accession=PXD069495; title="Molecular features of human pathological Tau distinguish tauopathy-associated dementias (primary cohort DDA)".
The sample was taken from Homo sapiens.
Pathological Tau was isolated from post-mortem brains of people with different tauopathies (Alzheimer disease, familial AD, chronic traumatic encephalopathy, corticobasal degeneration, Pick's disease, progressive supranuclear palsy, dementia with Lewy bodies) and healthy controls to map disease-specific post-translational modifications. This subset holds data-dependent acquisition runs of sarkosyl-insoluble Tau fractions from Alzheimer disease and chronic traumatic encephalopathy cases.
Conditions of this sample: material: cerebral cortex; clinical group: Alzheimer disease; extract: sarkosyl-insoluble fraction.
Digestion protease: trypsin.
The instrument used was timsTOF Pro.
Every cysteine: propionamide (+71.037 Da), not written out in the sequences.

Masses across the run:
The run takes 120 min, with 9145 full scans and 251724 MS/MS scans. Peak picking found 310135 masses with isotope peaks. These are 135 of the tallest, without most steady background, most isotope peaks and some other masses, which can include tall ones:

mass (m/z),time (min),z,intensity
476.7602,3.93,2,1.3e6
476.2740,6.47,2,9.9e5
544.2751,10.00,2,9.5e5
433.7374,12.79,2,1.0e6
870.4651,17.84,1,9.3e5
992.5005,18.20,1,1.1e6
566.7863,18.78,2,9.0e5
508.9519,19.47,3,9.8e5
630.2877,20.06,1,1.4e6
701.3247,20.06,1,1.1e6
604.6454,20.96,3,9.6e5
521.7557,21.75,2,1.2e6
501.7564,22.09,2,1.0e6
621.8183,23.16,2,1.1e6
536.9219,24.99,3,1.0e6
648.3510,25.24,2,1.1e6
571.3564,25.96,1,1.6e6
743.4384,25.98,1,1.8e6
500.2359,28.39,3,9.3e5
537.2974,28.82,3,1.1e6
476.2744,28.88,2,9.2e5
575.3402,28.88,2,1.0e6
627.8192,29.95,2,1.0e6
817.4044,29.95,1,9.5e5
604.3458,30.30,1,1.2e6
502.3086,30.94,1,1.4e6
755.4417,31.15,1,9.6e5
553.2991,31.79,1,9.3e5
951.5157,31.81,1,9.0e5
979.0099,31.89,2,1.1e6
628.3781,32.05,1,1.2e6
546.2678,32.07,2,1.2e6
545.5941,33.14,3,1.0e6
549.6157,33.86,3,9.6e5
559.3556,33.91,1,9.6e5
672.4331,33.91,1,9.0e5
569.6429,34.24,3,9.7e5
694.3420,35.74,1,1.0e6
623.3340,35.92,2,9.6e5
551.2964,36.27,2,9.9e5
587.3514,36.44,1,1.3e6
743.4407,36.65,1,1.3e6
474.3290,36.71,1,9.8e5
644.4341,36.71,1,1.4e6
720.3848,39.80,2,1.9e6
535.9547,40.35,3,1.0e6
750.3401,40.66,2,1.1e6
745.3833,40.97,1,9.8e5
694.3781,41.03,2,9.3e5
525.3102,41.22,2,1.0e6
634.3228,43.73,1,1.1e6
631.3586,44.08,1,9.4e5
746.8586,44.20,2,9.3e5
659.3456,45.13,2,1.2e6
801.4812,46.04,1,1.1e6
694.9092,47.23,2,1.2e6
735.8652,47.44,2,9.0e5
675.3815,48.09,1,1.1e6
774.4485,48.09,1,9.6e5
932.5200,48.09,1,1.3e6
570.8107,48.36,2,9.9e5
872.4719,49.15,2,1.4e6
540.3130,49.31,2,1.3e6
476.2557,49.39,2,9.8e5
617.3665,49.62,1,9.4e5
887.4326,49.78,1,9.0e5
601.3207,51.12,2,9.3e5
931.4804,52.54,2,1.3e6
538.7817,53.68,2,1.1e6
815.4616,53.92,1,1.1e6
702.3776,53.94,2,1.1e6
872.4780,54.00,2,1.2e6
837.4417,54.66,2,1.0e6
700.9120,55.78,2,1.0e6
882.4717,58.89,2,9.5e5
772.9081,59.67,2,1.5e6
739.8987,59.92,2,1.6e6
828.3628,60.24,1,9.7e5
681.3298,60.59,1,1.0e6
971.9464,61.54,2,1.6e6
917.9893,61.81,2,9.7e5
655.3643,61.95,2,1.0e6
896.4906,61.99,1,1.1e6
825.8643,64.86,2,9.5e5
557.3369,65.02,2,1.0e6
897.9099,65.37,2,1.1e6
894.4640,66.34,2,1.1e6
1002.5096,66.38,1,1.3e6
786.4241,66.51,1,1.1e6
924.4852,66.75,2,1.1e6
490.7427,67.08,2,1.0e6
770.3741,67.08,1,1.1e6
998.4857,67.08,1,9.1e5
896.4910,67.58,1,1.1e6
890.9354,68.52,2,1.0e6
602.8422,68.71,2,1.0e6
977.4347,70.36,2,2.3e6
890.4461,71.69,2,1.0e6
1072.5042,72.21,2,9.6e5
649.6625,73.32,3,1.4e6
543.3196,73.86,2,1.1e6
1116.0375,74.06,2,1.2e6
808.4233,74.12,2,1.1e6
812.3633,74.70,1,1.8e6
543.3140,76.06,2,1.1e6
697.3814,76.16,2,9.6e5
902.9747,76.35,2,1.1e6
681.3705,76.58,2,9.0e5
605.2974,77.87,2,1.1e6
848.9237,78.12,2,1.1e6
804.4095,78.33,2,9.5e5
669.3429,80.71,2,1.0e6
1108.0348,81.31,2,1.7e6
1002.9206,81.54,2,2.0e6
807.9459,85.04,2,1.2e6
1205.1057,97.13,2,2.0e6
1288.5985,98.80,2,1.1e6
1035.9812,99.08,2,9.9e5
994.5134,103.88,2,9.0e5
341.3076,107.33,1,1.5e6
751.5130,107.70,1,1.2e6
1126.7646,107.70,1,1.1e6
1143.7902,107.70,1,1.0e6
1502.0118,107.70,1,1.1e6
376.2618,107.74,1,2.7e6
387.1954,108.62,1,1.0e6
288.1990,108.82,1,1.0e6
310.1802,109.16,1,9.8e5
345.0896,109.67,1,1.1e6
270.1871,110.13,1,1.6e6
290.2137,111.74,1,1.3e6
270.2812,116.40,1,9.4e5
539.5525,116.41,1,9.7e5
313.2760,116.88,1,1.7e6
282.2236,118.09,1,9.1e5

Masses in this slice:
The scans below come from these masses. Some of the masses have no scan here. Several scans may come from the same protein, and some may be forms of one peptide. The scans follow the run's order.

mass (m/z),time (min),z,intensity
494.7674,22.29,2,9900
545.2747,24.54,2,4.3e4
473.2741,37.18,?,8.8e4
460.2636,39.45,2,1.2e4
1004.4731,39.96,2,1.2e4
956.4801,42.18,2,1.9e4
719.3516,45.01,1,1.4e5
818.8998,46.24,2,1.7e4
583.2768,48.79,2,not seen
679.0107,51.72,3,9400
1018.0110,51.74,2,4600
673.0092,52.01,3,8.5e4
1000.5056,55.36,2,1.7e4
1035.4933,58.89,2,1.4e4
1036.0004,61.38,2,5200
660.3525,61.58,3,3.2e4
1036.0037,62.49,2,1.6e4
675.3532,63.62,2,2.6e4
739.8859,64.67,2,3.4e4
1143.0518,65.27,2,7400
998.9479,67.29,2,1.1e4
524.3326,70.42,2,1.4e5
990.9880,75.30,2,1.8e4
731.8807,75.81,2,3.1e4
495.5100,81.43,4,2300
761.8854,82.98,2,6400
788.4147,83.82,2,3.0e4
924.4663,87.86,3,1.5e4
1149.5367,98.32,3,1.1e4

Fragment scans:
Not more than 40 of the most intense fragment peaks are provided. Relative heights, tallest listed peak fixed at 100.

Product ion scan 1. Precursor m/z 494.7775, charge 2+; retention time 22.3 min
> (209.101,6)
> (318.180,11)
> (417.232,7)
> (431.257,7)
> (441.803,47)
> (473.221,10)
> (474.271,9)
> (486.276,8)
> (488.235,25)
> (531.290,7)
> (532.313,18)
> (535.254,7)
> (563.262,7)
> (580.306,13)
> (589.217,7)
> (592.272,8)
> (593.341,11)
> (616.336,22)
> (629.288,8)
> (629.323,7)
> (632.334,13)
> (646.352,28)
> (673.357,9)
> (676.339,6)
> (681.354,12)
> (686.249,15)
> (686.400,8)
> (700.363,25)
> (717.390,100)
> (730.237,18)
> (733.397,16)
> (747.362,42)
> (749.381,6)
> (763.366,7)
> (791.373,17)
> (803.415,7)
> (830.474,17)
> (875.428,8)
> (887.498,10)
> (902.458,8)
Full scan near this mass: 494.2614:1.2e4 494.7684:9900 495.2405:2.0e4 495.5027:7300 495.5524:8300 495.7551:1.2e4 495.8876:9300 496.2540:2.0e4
Candidate sequences:
  TGIANTLGNK | 99%
Protein: Phosphatidylinositol 3,4,5-trisphosphate 5-phosphatase 2 (INPPL1, O15357) (or a close relative)
Identified fragments: 318.18 [y3] | 431.26 [y4] | 532.31 [y5] | 629.32 [y6-NH3] | 646.35 [y6] | 700.36 [y7-NH3] | 717.39 [y7] | 830.47 [y8] | 887.50 [y9]

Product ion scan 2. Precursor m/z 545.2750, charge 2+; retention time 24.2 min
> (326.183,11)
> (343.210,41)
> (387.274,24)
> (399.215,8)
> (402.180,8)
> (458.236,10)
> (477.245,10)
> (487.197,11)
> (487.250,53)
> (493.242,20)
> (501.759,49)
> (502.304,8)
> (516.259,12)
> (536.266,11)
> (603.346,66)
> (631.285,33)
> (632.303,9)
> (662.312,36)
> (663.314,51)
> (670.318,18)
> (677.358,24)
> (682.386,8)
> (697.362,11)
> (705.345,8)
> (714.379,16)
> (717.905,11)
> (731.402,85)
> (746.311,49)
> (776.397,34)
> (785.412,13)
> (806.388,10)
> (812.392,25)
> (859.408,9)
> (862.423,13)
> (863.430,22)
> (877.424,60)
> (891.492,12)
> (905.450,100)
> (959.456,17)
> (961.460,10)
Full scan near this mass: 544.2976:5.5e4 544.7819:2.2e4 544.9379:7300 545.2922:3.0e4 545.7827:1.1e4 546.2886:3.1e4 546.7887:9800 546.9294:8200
Candidate sequences:
  SPCQTDVLR | 99%
Protein: Interferon-induced protein with tetratricopeptide repeats 3 (IFIT3, O14879)
Identified fragments: 387.27 [y3] | 487.20 [b4] | 493.24 [y8-NH3++] | 501.76 [y8++] | 502.30 [y4] | 536.27 [p-H2O++] | 603.35 [y5] | 714.38 [y6-NH3] | 731.40 [y6] | 905.45 [y7]

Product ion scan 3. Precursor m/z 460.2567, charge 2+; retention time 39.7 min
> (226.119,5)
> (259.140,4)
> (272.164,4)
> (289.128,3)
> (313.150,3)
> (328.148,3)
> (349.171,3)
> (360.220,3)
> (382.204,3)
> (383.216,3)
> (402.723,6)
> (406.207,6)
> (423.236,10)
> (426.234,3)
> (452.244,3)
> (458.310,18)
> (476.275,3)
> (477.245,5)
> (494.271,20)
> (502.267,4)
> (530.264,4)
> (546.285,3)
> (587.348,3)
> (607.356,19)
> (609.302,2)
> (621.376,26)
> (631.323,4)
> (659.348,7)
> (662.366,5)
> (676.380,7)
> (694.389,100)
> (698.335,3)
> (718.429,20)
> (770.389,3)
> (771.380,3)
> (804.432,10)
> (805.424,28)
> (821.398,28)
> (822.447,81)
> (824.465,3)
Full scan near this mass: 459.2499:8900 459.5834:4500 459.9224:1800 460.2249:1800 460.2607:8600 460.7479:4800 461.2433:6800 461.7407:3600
Candidate sequences:
  PQSLAFTR | 99%
Protein: Tight junction protein 2 (TJP2, Q9UDY2)
Identified fragments: 226.12 [b2] | 259.14 [y2-NH3] | 313.15 [b3] | 402.72 [y7-H2O++] | 406.21 [y3-NH3] | 423.24 [y3] | 426.23 [b4] | 477.25 [y4-NH3] | 494.27 [y4] | 607.36 [y5] | 676.38 [y6-H2O] | 694.39 [y6] | 804.43 [y7-H2O] | 805.42 [y7-NH3] | 822.45 [y7]

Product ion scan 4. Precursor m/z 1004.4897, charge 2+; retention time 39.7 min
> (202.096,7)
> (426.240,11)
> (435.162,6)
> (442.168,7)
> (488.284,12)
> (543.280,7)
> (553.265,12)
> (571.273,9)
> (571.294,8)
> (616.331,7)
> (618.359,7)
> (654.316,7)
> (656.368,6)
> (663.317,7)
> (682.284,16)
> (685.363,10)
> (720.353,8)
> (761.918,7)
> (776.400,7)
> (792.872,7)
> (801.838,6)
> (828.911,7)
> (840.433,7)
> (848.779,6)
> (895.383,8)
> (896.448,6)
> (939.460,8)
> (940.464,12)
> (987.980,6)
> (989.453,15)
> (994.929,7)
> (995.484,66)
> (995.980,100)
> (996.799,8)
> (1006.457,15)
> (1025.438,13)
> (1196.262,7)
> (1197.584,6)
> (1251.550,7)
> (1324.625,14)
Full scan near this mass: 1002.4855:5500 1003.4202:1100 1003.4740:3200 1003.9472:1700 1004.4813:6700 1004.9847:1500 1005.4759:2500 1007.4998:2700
Candidate sequences:
  QAEELIQQEHADQAEIR | 90%
Protein: Interferon-induced protein with tetratricopeptide repeats 3 (IFIT3, O14879)
Identified fragments: 488.28 [y4] | 543.28 [a5] | 553.27 [b5-H2O] | 571.27 [b5] | 616.33 [y5] | 840.43 [y14++] | 939.46 [y8] | 940.46 [b8] | 995.48 [p-H2O++] | 995.98 [p-NH3++] | 1324.63 [y11]

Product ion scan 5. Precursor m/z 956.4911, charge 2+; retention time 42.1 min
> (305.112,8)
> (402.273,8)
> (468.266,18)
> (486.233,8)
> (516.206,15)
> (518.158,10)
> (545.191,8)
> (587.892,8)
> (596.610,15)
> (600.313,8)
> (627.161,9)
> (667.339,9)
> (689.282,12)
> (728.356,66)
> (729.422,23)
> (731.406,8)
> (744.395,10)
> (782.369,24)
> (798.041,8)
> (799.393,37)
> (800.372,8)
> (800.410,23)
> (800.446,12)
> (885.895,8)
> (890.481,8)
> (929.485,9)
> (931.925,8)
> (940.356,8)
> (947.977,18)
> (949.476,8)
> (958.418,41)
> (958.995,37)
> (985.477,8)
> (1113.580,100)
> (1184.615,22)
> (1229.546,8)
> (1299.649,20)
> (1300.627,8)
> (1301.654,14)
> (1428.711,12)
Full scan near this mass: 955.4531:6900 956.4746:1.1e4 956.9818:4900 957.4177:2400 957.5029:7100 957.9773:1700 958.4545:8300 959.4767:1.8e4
Candidate sequences:
  VINSAQDAPSEAPTEVGVK | 90%
Protein: Contactin-1 (CNTN1, Q12860)
Identified fragments: 402.27 [y4] | 728.36 [b7] | 729.42 [y7] | 782.37 [b8-NH3] | 799.39 [b8] | 800.45 [y8] | 929.49 [y9] | 947.98 [p-NH3++] | 1113.58 [y11] | 1184.62 [y12] | 1299.65 [y13]

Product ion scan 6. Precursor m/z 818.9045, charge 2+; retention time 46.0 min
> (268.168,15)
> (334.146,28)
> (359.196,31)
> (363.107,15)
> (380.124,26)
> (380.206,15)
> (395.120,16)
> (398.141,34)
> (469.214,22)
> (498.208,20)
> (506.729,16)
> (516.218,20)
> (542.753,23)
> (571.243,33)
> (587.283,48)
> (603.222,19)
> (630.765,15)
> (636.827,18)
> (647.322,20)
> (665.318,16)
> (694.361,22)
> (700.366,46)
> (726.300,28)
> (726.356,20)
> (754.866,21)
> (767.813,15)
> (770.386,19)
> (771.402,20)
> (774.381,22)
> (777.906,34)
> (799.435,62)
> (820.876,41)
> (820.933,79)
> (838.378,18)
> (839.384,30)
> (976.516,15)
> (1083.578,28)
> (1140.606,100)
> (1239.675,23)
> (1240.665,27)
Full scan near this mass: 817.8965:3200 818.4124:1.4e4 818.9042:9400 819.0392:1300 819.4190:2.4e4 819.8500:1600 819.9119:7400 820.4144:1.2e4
Candidate sequences:
  YSM[Oxidation]VGGNLVINNPDK | 99%
Protein: Contactin-1 (CNTN1, Q12860)
Identified fragments: 334.15 [int(SM[Oxidation]V)] | 359.20 [y3] | 380.12 [b3-H2O] | 398.14 [b3] | 587.28 [y5] | 700.37 [y6] | 774.38 [b8-CH4SO] | 799.44 [y7] | 838.38 [b8] | 1083.58 [y10] | 1140.61 [y11] | 1239.68 [y12]

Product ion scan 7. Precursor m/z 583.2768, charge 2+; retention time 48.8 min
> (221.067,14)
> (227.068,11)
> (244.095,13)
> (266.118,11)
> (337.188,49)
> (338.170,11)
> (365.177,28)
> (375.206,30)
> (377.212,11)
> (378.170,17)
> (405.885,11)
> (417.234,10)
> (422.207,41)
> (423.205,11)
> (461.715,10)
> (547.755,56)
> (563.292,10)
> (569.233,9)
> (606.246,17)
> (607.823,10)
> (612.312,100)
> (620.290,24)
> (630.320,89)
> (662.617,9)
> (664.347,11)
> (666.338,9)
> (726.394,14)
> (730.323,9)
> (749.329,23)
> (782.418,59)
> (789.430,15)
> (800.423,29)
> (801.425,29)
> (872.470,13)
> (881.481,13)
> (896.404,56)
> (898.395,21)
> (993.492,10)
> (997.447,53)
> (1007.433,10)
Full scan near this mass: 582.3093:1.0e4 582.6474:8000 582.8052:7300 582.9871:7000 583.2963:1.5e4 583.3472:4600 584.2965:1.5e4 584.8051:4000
Candidate sequences:
  APTFEMNPMK | 99%
Protein: Contactin-1 (CNTN1, Q12860)
Identified fragments: 375.21 [y3] | 547.76 [y9++] | 620.29 [y5] | 749.33 [y6] | 896.40 [y7] | 997.45 [y8]

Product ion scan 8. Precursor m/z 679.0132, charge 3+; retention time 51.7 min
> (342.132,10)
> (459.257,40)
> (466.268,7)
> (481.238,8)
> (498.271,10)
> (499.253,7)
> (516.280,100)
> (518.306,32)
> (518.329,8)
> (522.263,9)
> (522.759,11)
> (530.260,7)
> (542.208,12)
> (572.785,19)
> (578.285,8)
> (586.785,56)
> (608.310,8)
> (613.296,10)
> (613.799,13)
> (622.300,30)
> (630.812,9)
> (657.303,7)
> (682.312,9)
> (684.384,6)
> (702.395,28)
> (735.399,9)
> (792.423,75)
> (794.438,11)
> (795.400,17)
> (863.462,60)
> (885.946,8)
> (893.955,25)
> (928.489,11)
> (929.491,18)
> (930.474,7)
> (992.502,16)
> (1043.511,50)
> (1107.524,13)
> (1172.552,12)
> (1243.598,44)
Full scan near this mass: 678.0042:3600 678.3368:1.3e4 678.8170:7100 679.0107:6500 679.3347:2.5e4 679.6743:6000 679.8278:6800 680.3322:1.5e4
Candidate sequences:
  TFLRPSPEDEAIYGPNTK | 99%
Protein: Tight junction protein 2 (TJP2, Q9UDY2)
Identified fragments: 342.13 [int(PED)] | 459.26 [y4] | 498.27 [y5-H2O] | 499.25 [y5-NH3] | 516.28 [y5] | 518.31 [b4] | 522.26 [b9++] | 542.21 [int(PEDEA)] | 586.79 [b10++] | 613.30 [b11-H2O++] | 613.80 [b11-NH3++] | 622.30 [b11++] | 684.38 [b6-H2O] | 702.40 [b6] | 792.42 [y7] | 863.46 [y8] | 893.96 [y16++] | 928.49 [b8] | 992.50 [y9] | 1043.51 [b9] | 1107.52 [y10] | 1172.55 [b10] | 1243.60 [b11]

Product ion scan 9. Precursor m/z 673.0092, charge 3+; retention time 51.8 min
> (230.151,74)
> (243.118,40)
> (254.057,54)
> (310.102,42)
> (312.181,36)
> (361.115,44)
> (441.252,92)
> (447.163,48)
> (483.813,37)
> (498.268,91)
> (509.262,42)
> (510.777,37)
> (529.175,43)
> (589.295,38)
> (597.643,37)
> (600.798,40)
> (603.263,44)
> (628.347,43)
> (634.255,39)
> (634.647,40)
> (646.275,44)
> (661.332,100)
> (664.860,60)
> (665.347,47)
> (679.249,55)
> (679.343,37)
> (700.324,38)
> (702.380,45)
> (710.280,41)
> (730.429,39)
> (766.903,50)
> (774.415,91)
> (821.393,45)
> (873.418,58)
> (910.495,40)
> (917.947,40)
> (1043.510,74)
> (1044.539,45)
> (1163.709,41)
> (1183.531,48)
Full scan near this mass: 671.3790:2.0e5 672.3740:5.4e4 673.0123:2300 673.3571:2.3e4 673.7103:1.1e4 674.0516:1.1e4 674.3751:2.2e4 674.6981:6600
Candidate sequences:
  TFLRPSPEDEAIYGPNT[Dehydrated]K | 35%
  other | 65%
Protein: Tight junction protein 2 (TJP2, Q9UDY2), if the peptide is right
Identified fragments: 230.15 [y2] | 441.25 [y4] | 498.27 [y5] | 661.33 [y6] | 774.42 [y7] | 1043.51 [b9]

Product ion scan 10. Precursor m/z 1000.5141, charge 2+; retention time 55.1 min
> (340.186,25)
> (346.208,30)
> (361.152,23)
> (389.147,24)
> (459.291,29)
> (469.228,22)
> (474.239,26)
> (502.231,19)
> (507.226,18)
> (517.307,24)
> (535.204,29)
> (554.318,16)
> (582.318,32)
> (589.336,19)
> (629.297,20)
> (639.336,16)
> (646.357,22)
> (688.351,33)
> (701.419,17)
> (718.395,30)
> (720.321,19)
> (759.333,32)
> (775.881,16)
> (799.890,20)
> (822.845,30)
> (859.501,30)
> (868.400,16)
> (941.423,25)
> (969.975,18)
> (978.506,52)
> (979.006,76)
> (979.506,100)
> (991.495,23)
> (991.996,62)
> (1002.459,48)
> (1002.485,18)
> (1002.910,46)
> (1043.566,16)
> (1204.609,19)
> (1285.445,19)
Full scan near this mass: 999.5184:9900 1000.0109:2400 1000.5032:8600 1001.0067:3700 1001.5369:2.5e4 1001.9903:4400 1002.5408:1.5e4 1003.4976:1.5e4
Candidate sequences:
  MQELQEAQNARIEIAQK | 90%
Protein: Tight junction protein 2 (TJP2, Q9UDY2)
Identified fragments: 346.21 [y3] | 361.15 [a3] | 389.15 [b3] | 459.29 [y4] | 474.24 [a4] | 502.23 [b4] | 701.42 [y6] | 759.33 [b6] | 992.00 [p-NH3++]

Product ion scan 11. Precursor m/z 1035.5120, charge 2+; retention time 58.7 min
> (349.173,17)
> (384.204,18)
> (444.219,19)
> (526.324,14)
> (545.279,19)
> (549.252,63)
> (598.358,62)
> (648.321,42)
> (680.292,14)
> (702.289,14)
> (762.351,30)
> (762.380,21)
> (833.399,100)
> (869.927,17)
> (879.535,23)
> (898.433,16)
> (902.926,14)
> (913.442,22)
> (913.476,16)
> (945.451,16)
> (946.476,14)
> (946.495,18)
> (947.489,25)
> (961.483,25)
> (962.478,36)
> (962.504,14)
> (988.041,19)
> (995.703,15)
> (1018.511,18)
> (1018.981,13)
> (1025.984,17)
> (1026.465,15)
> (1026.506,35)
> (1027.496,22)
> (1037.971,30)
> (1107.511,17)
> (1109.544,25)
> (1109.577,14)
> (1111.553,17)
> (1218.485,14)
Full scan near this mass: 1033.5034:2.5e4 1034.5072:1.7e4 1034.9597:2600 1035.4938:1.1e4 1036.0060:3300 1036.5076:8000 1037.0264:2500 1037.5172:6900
Candidate sequences:
  FVSQTNGNLYIANVEASDK | 90%
Protein: Contactin-1 (CNTN1, Q12860)
Identified fragments: 349.17 [y3] | 444.22 [b4-H2O] | 545.28 [b5-H2O] | 549.25 [y5] | 648.32 [y6] | 762.35 [y7] | 833.40 [y8] | 946.48 [y9] | 961.48 [b9] | 1026.51 [p-H2O++] | 1107.51 [b10-NH3] | 1109.54 [y10]

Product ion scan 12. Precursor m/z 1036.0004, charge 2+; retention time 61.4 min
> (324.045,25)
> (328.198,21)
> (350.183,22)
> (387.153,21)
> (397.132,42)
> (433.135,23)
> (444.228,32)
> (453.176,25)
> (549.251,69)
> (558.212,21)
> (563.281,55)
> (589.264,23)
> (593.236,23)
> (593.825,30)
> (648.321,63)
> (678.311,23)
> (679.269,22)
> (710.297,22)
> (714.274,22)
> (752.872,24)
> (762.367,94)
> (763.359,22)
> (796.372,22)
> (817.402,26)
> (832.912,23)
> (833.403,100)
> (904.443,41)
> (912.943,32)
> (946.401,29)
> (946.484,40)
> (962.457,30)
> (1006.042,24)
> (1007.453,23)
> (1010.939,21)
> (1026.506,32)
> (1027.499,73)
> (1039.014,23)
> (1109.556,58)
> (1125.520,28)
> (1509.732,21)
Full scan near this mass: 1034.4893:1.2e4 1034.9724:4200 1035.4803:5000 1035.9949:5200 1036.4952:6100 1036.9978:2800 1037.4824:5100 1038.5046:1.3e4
Relative to scan 11, the neutral mass is about 0.98 Da heavier. Shared peaks include scan 11's y5, y6, y7, y8, y9 and y10. Moved by the same mass: scan 11's b9 to 962.46.
Candidate sequences:
  FVSQTN[Deamidated]GNLYIANVEASDK | 95%
Protein: Contactin-1 (CNTN1, Q12860)
Identified fragments: 444.23 [b4-H2O] | 549.25 [y5] | 563.28 [b5] | 648.32 [y6] | 678.31 [b6] | 762.37 [y7] | 796.37 [y15-H2O++] | 833.40 [y8] | 912.94 [y17++] | 946.48 [y9] | 962.46 [b9] | 1027.50 [p-NH3++] | 1109.56 [y10] | 1125.52 [b10]

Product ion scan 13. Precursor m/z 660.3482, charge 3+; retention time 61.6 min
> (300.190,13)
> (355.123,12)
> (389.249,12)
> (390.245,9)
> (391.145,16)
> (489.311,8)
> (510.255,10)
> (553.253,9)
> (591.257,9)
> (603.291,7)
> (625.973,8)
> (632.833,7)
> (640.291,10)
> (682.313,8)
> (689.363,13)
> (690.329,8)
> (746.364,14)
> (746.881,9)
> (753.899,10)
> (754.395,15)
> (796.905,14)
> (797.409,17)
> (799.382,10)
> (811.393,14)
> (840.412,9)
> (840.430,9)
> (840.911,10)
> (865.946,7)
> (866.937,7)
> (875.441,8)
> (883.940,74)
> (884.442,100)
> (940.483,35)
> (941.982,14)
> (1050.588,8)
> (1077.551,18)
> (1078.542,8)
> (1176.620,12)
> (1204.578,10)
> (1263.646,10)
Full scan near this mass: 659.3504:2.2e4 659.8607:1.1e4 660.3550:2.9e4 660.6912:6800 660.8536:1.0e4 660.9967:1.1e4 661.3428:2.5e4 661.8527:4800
Candidate sequences:
  VLSSSEISVHWEHVLEK | 99%
Protein: Contactin-1 (CNTN1, Q12860)
Identified fragments: 300.19 [b3] | 391.15 [int(SSSE)] | 603.29 [b6] | 746.36 [b13++] | 754.40 [y6] | 796.91 [y13++] | 797.41 [y13++ 13C] | 840.43 [y14++] | 875.44 [y15-NH3++] | 883.94 [y15++] | 884.44 [y15++ 13C] | 940.48 [y7] | 1077.55 [y8] | 1176.62 [y9] | 1263.65 [y10]

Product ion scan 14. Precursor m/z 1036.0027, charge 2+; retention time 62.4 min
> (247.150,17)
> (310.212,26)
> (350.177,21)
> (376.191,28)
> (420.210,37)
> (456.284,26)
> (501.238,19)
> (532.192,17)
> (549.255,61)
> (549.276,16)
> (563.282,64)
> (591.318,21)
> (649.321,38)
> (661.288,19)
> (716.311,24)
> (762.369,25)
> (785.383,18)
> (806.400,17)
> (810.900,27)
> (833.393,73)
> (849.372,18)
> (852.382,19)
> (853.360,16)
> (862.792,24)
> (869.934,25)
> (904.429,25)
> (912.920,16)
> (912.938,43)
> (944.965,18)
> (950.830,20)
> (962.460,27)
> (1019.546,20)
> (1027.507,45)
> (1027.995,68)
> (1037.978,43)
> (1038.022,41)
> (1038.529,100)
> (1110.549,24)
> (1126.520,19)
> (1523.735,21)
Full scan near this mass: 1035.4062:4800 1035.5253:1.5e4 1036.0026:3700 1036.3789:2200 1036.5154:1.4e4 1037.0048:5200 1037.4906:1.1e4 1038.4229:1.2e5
The same precursor as scan 12. Recurring here: scan 12's b5, b9, y5, y7, y8 and y17++.
Candidate sequences:
  FVSQTN[Deamidated]GNLYIANVEASDK | 70%
  FVSQTNGN[Deamidated]LYIANVEASDK | 15%
  other | 15%
The site of the modification is ambiguous.
Protein: Contactin-1 (CNTN1, Q12860)
Identified fragments, assuming the first: 420.21 [y4] | 549.26 [y5] | 563.28 [b5] | 661.29 [b6-NH3] | 762.37 [y7] | 833.39 [y8] | 849.37 [b8] | 904.43 [y17-NH3++] | 912.94 [y17++] | 962.46 [b9] | 1027.51 [p-NH3++]

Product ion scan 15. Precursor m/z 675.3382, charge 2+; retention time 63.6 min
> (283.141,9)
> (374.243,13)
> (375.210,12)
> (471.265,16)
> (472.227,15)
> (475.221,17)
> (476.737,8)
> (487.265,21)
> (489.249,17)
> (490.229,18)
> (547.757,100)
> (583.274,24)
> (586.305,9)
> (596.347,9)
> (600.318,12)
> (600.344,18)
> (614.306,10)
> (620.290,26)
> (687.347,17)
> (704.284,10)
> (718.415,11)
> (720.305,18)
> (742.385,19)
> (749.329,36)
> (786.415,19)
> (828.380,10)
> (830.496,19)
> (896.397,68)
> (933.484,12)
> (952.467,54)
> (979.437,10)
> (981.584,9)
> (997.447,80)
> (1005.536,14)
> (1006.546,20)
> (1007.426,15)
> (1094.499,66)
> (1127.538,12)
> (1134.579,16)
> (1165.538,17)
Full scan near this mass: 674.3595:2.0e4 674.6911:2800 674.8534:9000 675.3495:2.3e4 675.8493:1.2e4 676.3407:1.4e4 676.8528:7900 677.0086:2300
Compared with scan 7, this peptide measures about 184.12 Da heavier. Recurring here: scan 7's y3, y5, y6, y7, y8 and y9++.
Candidate sequences:
  ALAPTFEMNPMK | 99%
Protein: Contactin-1 (CNTN1, Q12860)
Identified fragments: 375.21 [y3] | 472.23 [y4-NH3] | 475.22 [int(PTFE)] | 489.25 [y4] | 490.23 [y8-H2O++] | 547.76 [y9++] | 583.27 [y10++] | 620.29 [y5] | 720.31 [int(PTFEMN)] | 749.33 [y6] | 896.40 [y7] | 979.44 [y8-H2O] | 997.45 [y8] | 1094.50 [y9] | 1165.54 [y10]

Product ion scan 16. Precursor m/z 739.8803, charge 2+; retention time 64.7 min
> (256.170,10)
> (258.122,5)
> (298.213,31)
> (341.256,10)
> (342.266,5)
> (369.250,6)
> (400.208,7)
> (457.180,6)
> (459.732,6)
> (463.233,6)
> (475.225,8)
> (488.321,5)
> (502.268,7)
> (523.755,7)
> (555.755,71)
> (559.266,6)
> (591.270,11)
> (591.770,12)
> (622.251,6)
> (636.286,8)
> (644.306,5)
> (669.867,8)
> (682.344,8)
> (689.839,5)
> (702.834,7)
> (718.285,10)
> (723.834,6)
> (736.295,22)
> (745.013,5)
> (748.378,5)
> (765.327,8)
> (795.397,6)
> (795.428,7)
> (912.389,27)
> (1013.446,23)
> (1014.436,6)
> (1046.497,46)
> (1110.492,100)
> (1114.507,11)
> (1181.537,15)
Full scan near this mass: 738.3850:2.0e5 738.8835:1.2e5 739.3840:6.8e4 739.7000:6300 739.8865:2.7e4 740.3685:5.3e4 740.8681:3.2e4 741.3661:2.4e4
Candidate sequences:
  LALAPTFEM[Oxidation]NPMK | 55%
  LALAPTFEMNPM[Oxidation]K | 35%
  LALAPTFEMNP[Oxidation]MK | 10%
The site of the modification is ambiguous.
Protein: Contactin-1 (CNTN1, Q12860)
Identified fragments, assuming the first: 298.21 [b3] | 341.26 [a4] | 369.25 [b4] | 523.76 [y9-CH4SO++] | 555.76 [y9++] | 591.27 [y10++] | 591.77 [y10++ 13C] | 622.25 [int(PTFEM[Oxidation])] | 636.29 [y5] | 736.30 [int(PTFEM[Oxidation]N)] | 765.33 [y6] | 912.39 [y7] | 1013.45 [y8] | 1046.50 [y9-CH4SO] | 1110.49 [y9] | 1181.54 [y10]

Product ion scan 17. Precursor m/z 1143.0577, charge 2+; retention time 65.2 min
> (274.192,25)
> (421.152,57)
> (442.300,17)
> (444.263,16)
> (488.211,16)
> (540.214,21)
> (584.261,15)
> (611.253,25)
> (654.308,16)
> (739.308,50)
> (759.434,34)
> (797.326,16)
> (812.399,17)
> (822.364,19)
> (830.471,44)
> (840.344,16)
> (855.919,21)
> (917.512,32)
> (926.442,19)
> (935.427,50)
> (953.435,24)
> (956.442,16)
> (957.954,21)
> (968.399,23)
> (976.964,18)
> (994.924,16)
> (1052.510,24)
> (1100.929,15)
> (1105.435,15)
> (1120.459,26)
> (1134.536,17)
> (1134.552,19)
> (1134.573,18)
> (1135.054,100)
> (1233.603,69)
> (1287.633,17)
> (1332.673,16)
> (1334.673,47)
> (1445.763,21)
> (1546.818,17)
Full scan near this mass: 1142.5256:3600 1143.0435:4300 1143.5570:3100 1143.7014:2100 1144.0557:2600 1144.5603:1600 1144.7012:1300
Candidate sequences:
  YTCTAQTIVDNSSASADLVVR | 99%
Protein: Contactin-1 (CNTN1, Q12860)
Identified fragments: 274.19 [y2] | 421.15 [b3-H2O] | 540.21 [b4] | 611.25 [b5] | 739.31 [b6] | 759.43 [y7] | 830.47 [y8] | 840.34 [b7] | 917.51 [y9] | 935.43 [b8-H2O] | 953.44 [b8] | 1052.51 [b9] | 1134.55 [p-NH3++] | 1233.60 [y12] | 1332.67 [y13] | 1445.76 [y14] | 1546.82 [y15]

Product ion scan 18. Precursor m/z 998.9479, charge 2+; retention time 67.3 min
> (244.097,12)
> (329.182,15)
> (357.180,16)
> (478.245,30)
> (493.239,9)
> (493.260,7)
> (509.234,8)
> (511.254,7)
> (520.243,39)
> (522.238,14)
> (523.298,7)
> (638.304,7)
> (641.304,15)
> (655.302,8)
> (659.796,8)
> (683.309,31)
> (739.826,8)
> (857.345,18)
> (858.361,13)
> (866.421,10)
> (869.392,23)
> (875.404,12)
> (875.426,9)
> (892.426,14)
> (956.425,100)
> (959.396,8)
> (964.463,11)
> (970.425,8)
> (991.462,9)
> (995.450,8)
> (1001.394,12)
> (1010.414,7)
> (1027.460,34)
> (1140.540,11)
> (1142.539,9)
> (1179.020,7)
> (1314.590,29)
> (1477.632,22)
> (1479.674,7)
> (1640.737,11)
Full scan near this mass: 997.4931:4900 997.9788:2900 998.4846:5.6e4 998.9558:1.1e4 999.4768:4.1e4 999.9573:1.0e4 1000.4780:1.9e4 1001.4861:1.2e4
Candidate sequences:
  DAGIYYCLASNNYGM[Oxidation]VR | 99%
Protein: Contactin-1 (CNTN1, Q12860)
Identified fragments: 244.10 [b3] | 329.18 [a4] | 357.18 [b4] | 478.25 [y4] | 520.24 [b5] | 522.24 [int(YCLA)] | 641.30 [y5] | 683.31 [b6] | 857.35 [b7] | 869.39 [y7] | 892.43 [y8-CH4SO] | 956.43 [y8] | 970.43 [b8] | 1027.46 [y9] | 1140.54 [y10] | 1314.59 [y11] | 1477.63 [y12] | 1640.74 [y13]

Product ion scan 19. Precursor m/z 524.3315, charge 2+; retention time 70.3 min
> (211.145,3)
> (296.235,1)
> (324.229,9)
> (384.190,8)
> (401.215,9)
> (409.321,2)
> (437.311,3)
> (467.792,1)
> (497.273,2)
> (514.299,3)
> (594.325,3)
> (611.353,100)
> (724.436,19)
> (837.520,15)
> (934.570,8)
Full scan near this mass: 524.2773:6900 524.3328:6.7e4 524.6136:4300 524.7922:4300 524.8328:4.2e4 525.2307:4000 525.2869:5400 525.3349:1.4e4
Candidate sequences:
  IPLIPIPER | 99%
Protein: Contactin-1 (CNTN1, Q12860)
Identified fragments: 211.15 [b2] | 296.24 [a3] | 324.23 [b3] | 384.19 [y3-NH3] | 401.22 [y3] | 409.32 [a4] | 437.31 [b4] | 467.79 [y8++] | 497.27 [y4-NH3] | 514.30 [y4] | 594.33 [y5-NH3] | 611.35 [y5] | 724.44 [y6] | 837.52 [y7] | 934.57 [y8]

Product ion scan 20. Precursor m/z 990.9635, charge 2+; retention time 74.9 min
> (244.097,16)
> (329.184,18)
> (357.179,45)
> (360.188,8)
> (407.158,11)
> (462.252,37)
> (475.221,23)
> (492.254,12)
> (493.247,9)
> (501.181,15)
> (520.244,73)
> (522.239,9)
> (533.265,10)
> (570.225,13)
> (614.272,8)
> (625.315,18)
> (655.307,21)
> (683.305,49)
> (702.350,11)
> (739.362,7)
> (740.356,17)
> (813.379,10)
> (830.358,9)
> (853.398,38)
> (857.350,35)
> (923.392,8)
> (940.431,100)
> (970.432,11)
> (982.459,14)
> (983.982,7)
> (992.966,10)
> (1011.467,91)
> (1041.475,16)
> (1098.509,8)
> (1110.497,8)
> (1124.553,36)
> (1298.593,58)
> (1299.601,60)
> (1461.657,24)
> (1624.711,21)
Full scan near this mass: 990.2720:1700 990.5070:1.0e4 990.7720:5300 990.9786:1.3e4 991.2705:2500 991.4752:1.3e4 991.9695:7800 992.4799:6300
Compared with scan 18, the neutral mass is about 15.97 Da lighter. Shared peaks include scan 18's b3, b4, b5, b6, b7 and b8. Shifted by that mass: that scan's y10 to 1124.55, y11 to 1298.59, y12 to 1461.66.
Candidate sequences:
  DAGIYYCLASNNYGMVR | 99%
Protein: Contactin-1 (CNTN1, Q12860)
Identified fragments: 244.10 [b3] | 329.18 [a4] | 357.18 [b4] | 462.25 [y4] | 501.18 [int(YYC)] | 520.24 [b5] | 522.24 [int(YCLA)] | 625.32 [y5] | 655.31 [a6] | 683.31 [b6] | 739.36 [y6] | 853.40 [y7] | 857.35 [b7] | 923.39 [y8-NH3] | 940.43 [y8] | 970.43 [b8] | 1011.47 [y9] | 1041.48 [b9] | 1110.50 [b10-H2O] | 1124.55 [y10] | 1298.59 [y11] | 1299.60 [y11 13C] | 1461.66 [y12] | 1624.71 [y13]

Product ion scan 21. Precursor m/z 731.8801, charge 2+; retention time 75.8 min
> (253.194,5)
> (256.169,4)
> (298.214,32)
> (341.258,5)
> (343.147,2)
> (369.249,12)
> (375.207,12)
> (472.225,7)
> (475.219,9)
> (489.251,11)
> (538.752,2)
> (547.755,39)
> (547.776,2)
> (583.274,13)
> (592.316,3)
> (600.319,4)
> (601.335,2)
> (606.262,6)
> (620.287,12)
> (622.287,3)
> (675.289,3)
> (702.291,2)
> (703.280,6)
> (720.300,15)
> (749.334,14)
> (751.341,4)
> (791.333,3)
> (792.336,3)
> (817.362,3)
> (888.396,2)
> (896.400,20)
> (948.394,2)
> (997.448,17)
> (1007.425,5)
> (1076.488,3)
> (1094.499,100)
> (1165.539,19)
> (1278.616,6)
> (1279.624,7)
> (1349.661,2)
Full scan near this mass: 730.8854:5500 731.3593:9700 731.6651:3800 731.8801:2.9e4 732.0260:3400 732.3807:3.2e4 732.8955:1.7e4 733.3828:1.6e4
Compared with scan 15, this peptide measures about 113.08 Da heavier. Shared peaks include scan 15's y5, y6, y7, y8, y9, y9++, y10 and y10++.
Candidate sequences:
  LALAPTFEMNPMK | 99%
Protein: Contactin-1 (CNTN1, Q12860)
Identified fragments: 298.21 [b3] | 341.26 [a4] | 369.25 [b4] | 375.21 [y3] | 472.23 [y4-NH3] | 475.22 [int(PTFE)] | 489.25 [y4] | 538.75 [y9-H2O++] | 547.76 [y9++] | 583.27 [y10++] | 606.26 [int(PTFEM)] | 620.29 [y5] | 720.30 [int(PTFEMN)] | 749.33 [y6] | 896.40 [y7] | 997.45 [y8] | 1076.49 [y9-H2O] | 1094.50 [y9] | 1165.54 [y10] | 1278.62 [y11] | 1279.62 [y11 13C] | 1349.66 [y12]

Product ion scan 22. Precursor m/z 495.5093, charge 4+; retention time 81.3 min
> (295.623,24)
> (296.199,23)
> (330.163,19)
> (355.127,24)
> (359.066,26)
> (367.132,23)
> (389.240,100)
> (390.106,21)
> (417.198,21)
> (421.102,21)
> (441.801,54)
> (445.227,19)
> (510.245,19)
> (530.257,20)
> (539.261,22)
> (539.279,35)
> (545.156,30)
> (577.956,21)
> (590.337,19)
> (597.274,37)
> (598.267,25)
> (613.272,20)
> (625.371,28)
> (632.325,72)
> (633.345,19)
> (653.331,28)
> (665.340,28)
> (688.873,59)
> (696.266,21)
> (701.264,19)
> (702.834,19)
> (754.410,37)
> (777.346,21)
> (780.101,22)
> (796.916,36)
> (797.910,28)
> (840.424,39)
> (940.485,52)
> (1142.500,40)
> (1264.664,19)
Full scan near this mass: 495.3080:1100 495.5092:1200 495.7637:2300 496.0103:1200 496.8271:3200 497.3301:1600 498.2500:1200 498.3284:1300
Same neutral mass as scan 13, in a different charge state, but 20 min later. The peaks in common include that scan's y6, y7, y13++ and y14++.
Candidate sequences:
  VLSSSEISVHWEHVLEK | 99%
Protein: Contactin-1 (CNTN1, Q12860)
Identified fragments: 389.24 [y3] | 417.20 [int(SSEI)] | 510.25 [int(SVHW)] | 539.28 [y8++] | 625.37 [y5] | 632.33 [y10++] | 688.87 [y11++] | 754.41 [y6] | 796.92 [y13++] | 840.42 [y14++] | 940.49 [y7]

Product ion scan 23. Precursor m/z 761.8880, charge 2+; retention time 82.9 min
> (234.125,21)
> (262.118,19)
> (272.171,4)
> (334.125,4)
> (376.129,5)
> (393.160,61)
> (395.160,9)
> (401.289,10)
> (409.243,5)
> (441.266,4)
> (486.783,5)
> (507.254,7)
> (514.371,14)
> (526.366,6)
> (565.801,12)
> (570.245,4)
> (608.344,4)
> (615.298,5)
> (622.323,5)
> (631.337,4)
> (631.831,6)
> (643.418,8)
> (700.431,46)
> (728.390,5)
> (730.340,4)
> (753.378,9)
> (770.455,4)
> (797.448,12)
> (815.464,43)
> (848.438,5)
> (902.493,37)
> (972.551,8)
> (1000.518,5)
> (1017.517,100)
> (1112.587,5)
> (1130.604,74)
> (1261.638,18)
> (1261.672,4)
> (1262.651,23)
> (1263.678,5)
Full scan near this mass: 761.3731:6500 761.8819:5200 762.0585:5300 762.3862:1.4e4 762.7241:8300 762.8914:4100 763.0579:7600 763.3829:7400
Candidate sequences:
  NFMLDSN[Deamidated]GELLIR | 99%
Protein: Contactin-1 (CNTN1, Q12860)
Identified fragments: 234.13 [a2] | 262.12 [b2] | 376.13 [b3-NH3] | 393.16 [b3] | 401.29 [y3] | 514.37 [y4] | 565.80 [y10++] | 622.32 [y11-H2O++] | 631.34 [y11++] | 643.42 [y5] | 700.43 [y6] | 753.38 [p-NH3++] | 797.45 [y7-H2O] | 815.46 [y7] | 902.49 [y8] | 1017.52 [y9] | 1112.59 [y10-H2O] | 1130.60 [y10] | 1261.64 [y11] | 1262.65 [y11 13C]

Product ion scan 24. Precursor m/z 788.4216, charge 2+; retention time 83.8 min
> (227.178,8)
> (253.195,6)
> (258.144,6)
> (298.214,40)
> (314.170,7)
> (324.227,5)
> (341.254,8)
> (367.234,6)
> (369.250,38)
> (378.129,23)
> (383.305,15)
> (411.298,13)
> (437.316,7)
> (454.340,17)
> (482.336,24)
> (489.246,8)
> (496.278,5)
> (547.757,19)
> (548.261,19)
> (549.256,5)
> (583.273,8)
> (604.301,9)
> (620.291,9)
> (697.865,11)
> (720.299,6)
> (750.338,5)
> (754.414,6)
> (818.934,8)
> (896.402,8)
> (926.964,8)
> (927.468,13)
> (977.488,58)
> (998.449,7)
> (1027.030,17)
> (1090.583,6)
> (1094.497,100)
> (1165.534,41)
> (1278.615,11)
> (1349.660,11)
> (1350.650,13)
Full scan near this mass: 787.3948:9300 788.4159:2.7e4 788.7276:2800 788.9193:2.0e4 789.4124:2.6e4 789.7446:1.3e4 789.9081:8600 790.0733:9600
Compared with scan 21, this peptide measures about 113.08 Da heavier. Recurring here: scan 21's y5, y7, y9, y9++, y10, y10++, y11 and y12. Shifted by that mass: that scan's b3 to 411.30 (b4 here), b4 to 482.34 (b5 here).
Candidate sequences:
  ILALAPTFEMNPMK | 99%
Protein: Contactin-1 (CNTN1, Q12860)
Identified fragments: 227.18 [b2] | 298.21 [b3] | 369.25 [int(LALA)] | 383.31 [a4] | 411.30 [b4] | 454.34 [a5] | 482.34 [b5] | 489.25 [y4] | 547.76 [y9++] | 548.26 [y9++ 13C] | 583.27 [y10++] | 620.29 [y5] | 720.30 [int(PTFEMN)] | 896.40 [y7] | 1094.50 [y9] | 1165.53 [y10] | 1278.62 [y11] | 1349.66 [y12]

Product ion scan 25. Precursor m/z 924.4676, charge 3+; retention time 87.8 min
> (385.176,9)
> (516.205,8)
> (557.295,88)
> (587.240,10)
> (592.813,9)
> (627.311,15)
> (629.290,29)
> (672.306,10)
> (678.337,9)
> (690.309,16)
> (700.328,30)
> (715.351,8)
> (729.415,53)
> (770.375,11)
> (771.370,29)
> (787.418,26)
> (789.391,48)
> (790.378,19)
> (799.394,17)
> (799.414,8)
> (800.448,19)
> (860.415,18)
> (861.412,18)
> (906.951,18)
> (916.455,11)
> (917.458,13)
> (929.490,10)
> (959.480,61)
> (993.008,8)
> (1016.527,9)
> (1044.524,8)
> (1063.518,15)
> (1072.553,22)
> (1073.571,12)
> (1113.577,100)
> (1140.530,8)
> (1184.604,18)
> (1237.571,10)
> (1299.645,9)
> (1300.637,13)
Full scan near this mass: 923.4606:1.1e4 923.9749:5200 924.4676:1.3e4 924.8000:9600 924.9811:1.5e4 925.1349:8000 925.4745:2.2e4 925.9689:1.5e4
Against scan 5, the neutral mass is about 859.41 Da heavier. Shared peaks include that scan's y7, y8, y9, y11, y12 and y13.
Candidate sequences:
  GDGPYSLVAVINSAQDAPSEAPTEVGVK | 90%
Protein: Contactin-1 (CNTN1, Q12860)
Identified fragments: 557.30 [y11++] | 592.81 [y12++] | 672.31 [b7-H2O] | 690.31 [b7] | 729.42 [y7] | 771.37 [b8-H2O] | 789.39 [b8] | 800.45 [y8] | 860.42 [b9] | 861.41 [b9 13C] | 906.95 [y18++] | 929.49 [y9] | 959.48 [b10] | 1016.53 [y10] | 1072.55 [b11] | 1113.58 [y11] | 1184.60 [y12] | 1299.65 [y13] | 1300.64 [y13 13C]

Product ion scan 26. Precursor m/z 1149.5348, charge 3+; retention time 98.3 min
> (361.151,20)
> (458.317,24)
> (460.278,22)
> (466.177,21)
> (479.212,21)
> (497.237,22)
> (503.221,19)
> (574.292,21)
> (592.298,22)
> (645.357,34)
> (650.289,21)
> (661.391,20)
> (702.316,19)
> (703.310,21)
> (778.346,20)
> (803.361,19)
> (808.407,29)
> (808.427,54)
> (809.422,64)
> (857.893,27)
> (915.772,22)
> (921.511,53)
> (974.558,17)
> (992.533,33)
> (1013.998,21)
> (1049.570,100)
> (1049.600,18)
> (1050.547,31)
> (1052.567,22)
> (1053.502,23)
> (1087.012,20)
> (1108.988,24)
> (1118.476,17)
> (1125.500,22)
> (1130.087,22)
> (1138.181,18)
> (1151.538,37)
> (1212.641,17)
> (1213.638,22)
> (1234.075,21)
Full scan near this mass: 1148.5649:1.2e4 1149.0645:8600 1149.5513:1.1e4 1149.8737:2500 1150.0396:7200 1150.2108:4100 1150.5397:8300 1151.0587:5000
Candidate sequences:
  LYDVTFENAGMYQCIAENTYGAIYANAELK | 90%
Protein: Contactin-1 (CNTN1, Q12860)
Identified fragments: 460.28 [y4] | 466.18 [int(YQC)] | 574.29 [b5-H2O] | 592.30 [b5] | 645.36 [y6] | 808.43 [y7] | 921.51 [y8] | 992.53 [y9] | 1049.57 [y10] | 1053.50 [b9] | 1212.64 [y11] | 1213.64 [y11 13C]

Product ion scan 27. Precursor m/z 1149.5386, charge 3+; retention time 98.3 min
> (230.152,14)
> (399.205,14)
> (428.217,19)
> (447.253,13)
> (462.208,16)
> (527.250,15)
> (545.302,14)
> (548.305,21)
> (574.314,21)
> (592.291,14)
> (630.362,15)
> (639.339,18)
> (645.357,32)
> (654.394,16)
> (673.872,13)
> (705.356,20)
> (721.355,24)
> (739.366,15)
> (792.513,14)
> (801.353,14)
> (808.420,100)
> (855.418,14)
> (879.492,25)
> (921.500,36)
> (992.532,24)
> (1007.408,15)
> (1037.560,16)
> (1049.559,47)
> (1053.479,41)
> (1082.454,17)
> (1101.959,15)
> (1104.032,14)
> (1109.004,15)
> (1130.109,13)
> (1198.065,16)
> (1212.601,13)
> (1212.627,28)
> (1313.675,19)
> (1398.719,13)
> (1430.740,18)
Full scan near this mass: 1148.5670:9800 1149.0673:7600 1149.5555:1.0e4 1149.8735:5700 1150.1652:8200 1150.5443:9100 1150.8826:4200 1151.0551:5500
The same precursor as scan 26 and at about the same time. Shared peaks include scan 26's b5, b9, y6, y7, y8, y9, y10 and y11.
Candidate sequences:
  LYDVTFENAGMYQCIAENTYGAIYANAELK | 90%
Protein: Contactin-1 (CNTN1, Q12860)
Identified fragments: 574.31 [y5] | 592.29 [b5] | 645.36 [y6] | 705.36 [y13-H2O++] | 721.36 [b6-H2O] | 739.37 [b6] | 808.42 [y7] | 921.50 [y8] | 992.53 [y9] | 1049.56 [y10] | 1053.48 [b9] | 1212.63 [y11] | 1313.68 [y12]

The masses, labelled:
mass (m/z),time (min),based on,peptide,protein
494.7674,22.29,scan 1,TGIANTLGNK,INPPL1 (or a close relative)
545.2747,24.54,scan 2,SPCQTDVLR,IFIT3
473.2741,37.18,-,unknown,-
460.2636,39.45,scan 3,PQSLAFTR,TJP2
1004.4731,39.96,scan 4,QAEELIQQEHADQAEIR,IFIT3
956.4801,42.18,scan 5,VINSAQDAPSEAPTEVGVK,CNTN1
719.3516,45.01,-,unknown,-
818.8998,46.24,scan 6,YSM[Oxidation]VGGNLVINNPDK,CNTN1
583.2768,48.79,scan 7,APTFEMNPMK,CNTN1
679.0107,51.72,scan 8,TFLRPSPEDEAIYGPNTK,TJP2
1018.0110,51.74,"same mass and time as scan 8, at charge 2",TFLRPSPEDEAIYGPNTK,TJP2
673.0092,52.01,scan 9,TFLRPSPEDEAIYGPNT[Dehydrated]K (only a guess),"TJP2, if the peptide is right"
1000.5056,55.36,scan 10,MQELQEAQNARIEIAQK,TJP2
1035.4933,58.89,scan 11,FVSQTNGNLYIANVEASDK,CNTN1
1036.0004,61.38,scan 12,FVSQTN[Deamidated]GNLYIANVEASDK,CNTN1
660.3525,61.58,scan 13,VLSSSEISVHWEHVLEK,CNTN1
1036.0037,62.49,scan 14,FVSQTN[Deamidated]GNLYIANVEASDK (site uncertain),CNTN1
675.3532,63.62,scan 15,ALAPTFEMNPMK,CNTN1
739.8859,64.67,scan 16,LALAPTFEM[Oxidation]NPMK (site uncertain),CNTN1
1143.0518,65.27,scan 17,YTCTAQTIVDNSSASADLVVR,CNTN1
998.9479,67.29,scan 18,DAGIYYCLASNNYGM[Oxidation]VR,CNTN1
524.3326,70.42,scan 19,IPLIPIPER,CNTN1
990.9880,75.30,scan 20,DAGIYYCLASNNYGMVR,CNTN1
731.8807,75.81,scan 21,LALAPTFEMNPMK,CNTN1
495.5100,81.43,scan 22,VLSSSEISVHWEHVLEK,CNTN1
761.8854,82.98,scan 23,NFMLDSN[Deamidated]GELLIR,CNTN1
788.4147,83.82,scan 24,ILALAPTFEMNPMK,CNTN1
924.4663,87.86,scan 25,GDGPYSLVAVINSAQDAPSEAPTEVGVK,CNTN1
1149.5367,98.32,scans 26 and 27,LYDVTFENAGMYQCIAENTYGAIYANAELK,CNTN1

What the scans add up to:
- Scans 2 and 4: 2 peptides of Interferon-induced protein with tetratricopeptide repeats 3 (IFIT3, O14879). These scans cover residues 76-92 and 237-245 of its 490 residues.
- Scans 3, 8 and 10: 3 peptides of Tight junction protein 2 (TJP2, Q9UDY2). These scans cover residues 494-511, 620-627 and 1097-1113 of its 1190 residues. Scan 9 may belong here too.
- Scans 5, 6, 7, 11, 12, 13, 14, 15, 16, 17, 18, 19, 20, 21, 22, 23, 24, 25, 26 and 27: 14 peptides of Contactin-1 (CNTN1, Q12860). These scans cover residues 91-105, 108-124, 188-206, 227-235, 378-421, 559-571, 581-601 and 791-835 of its 1018 residues.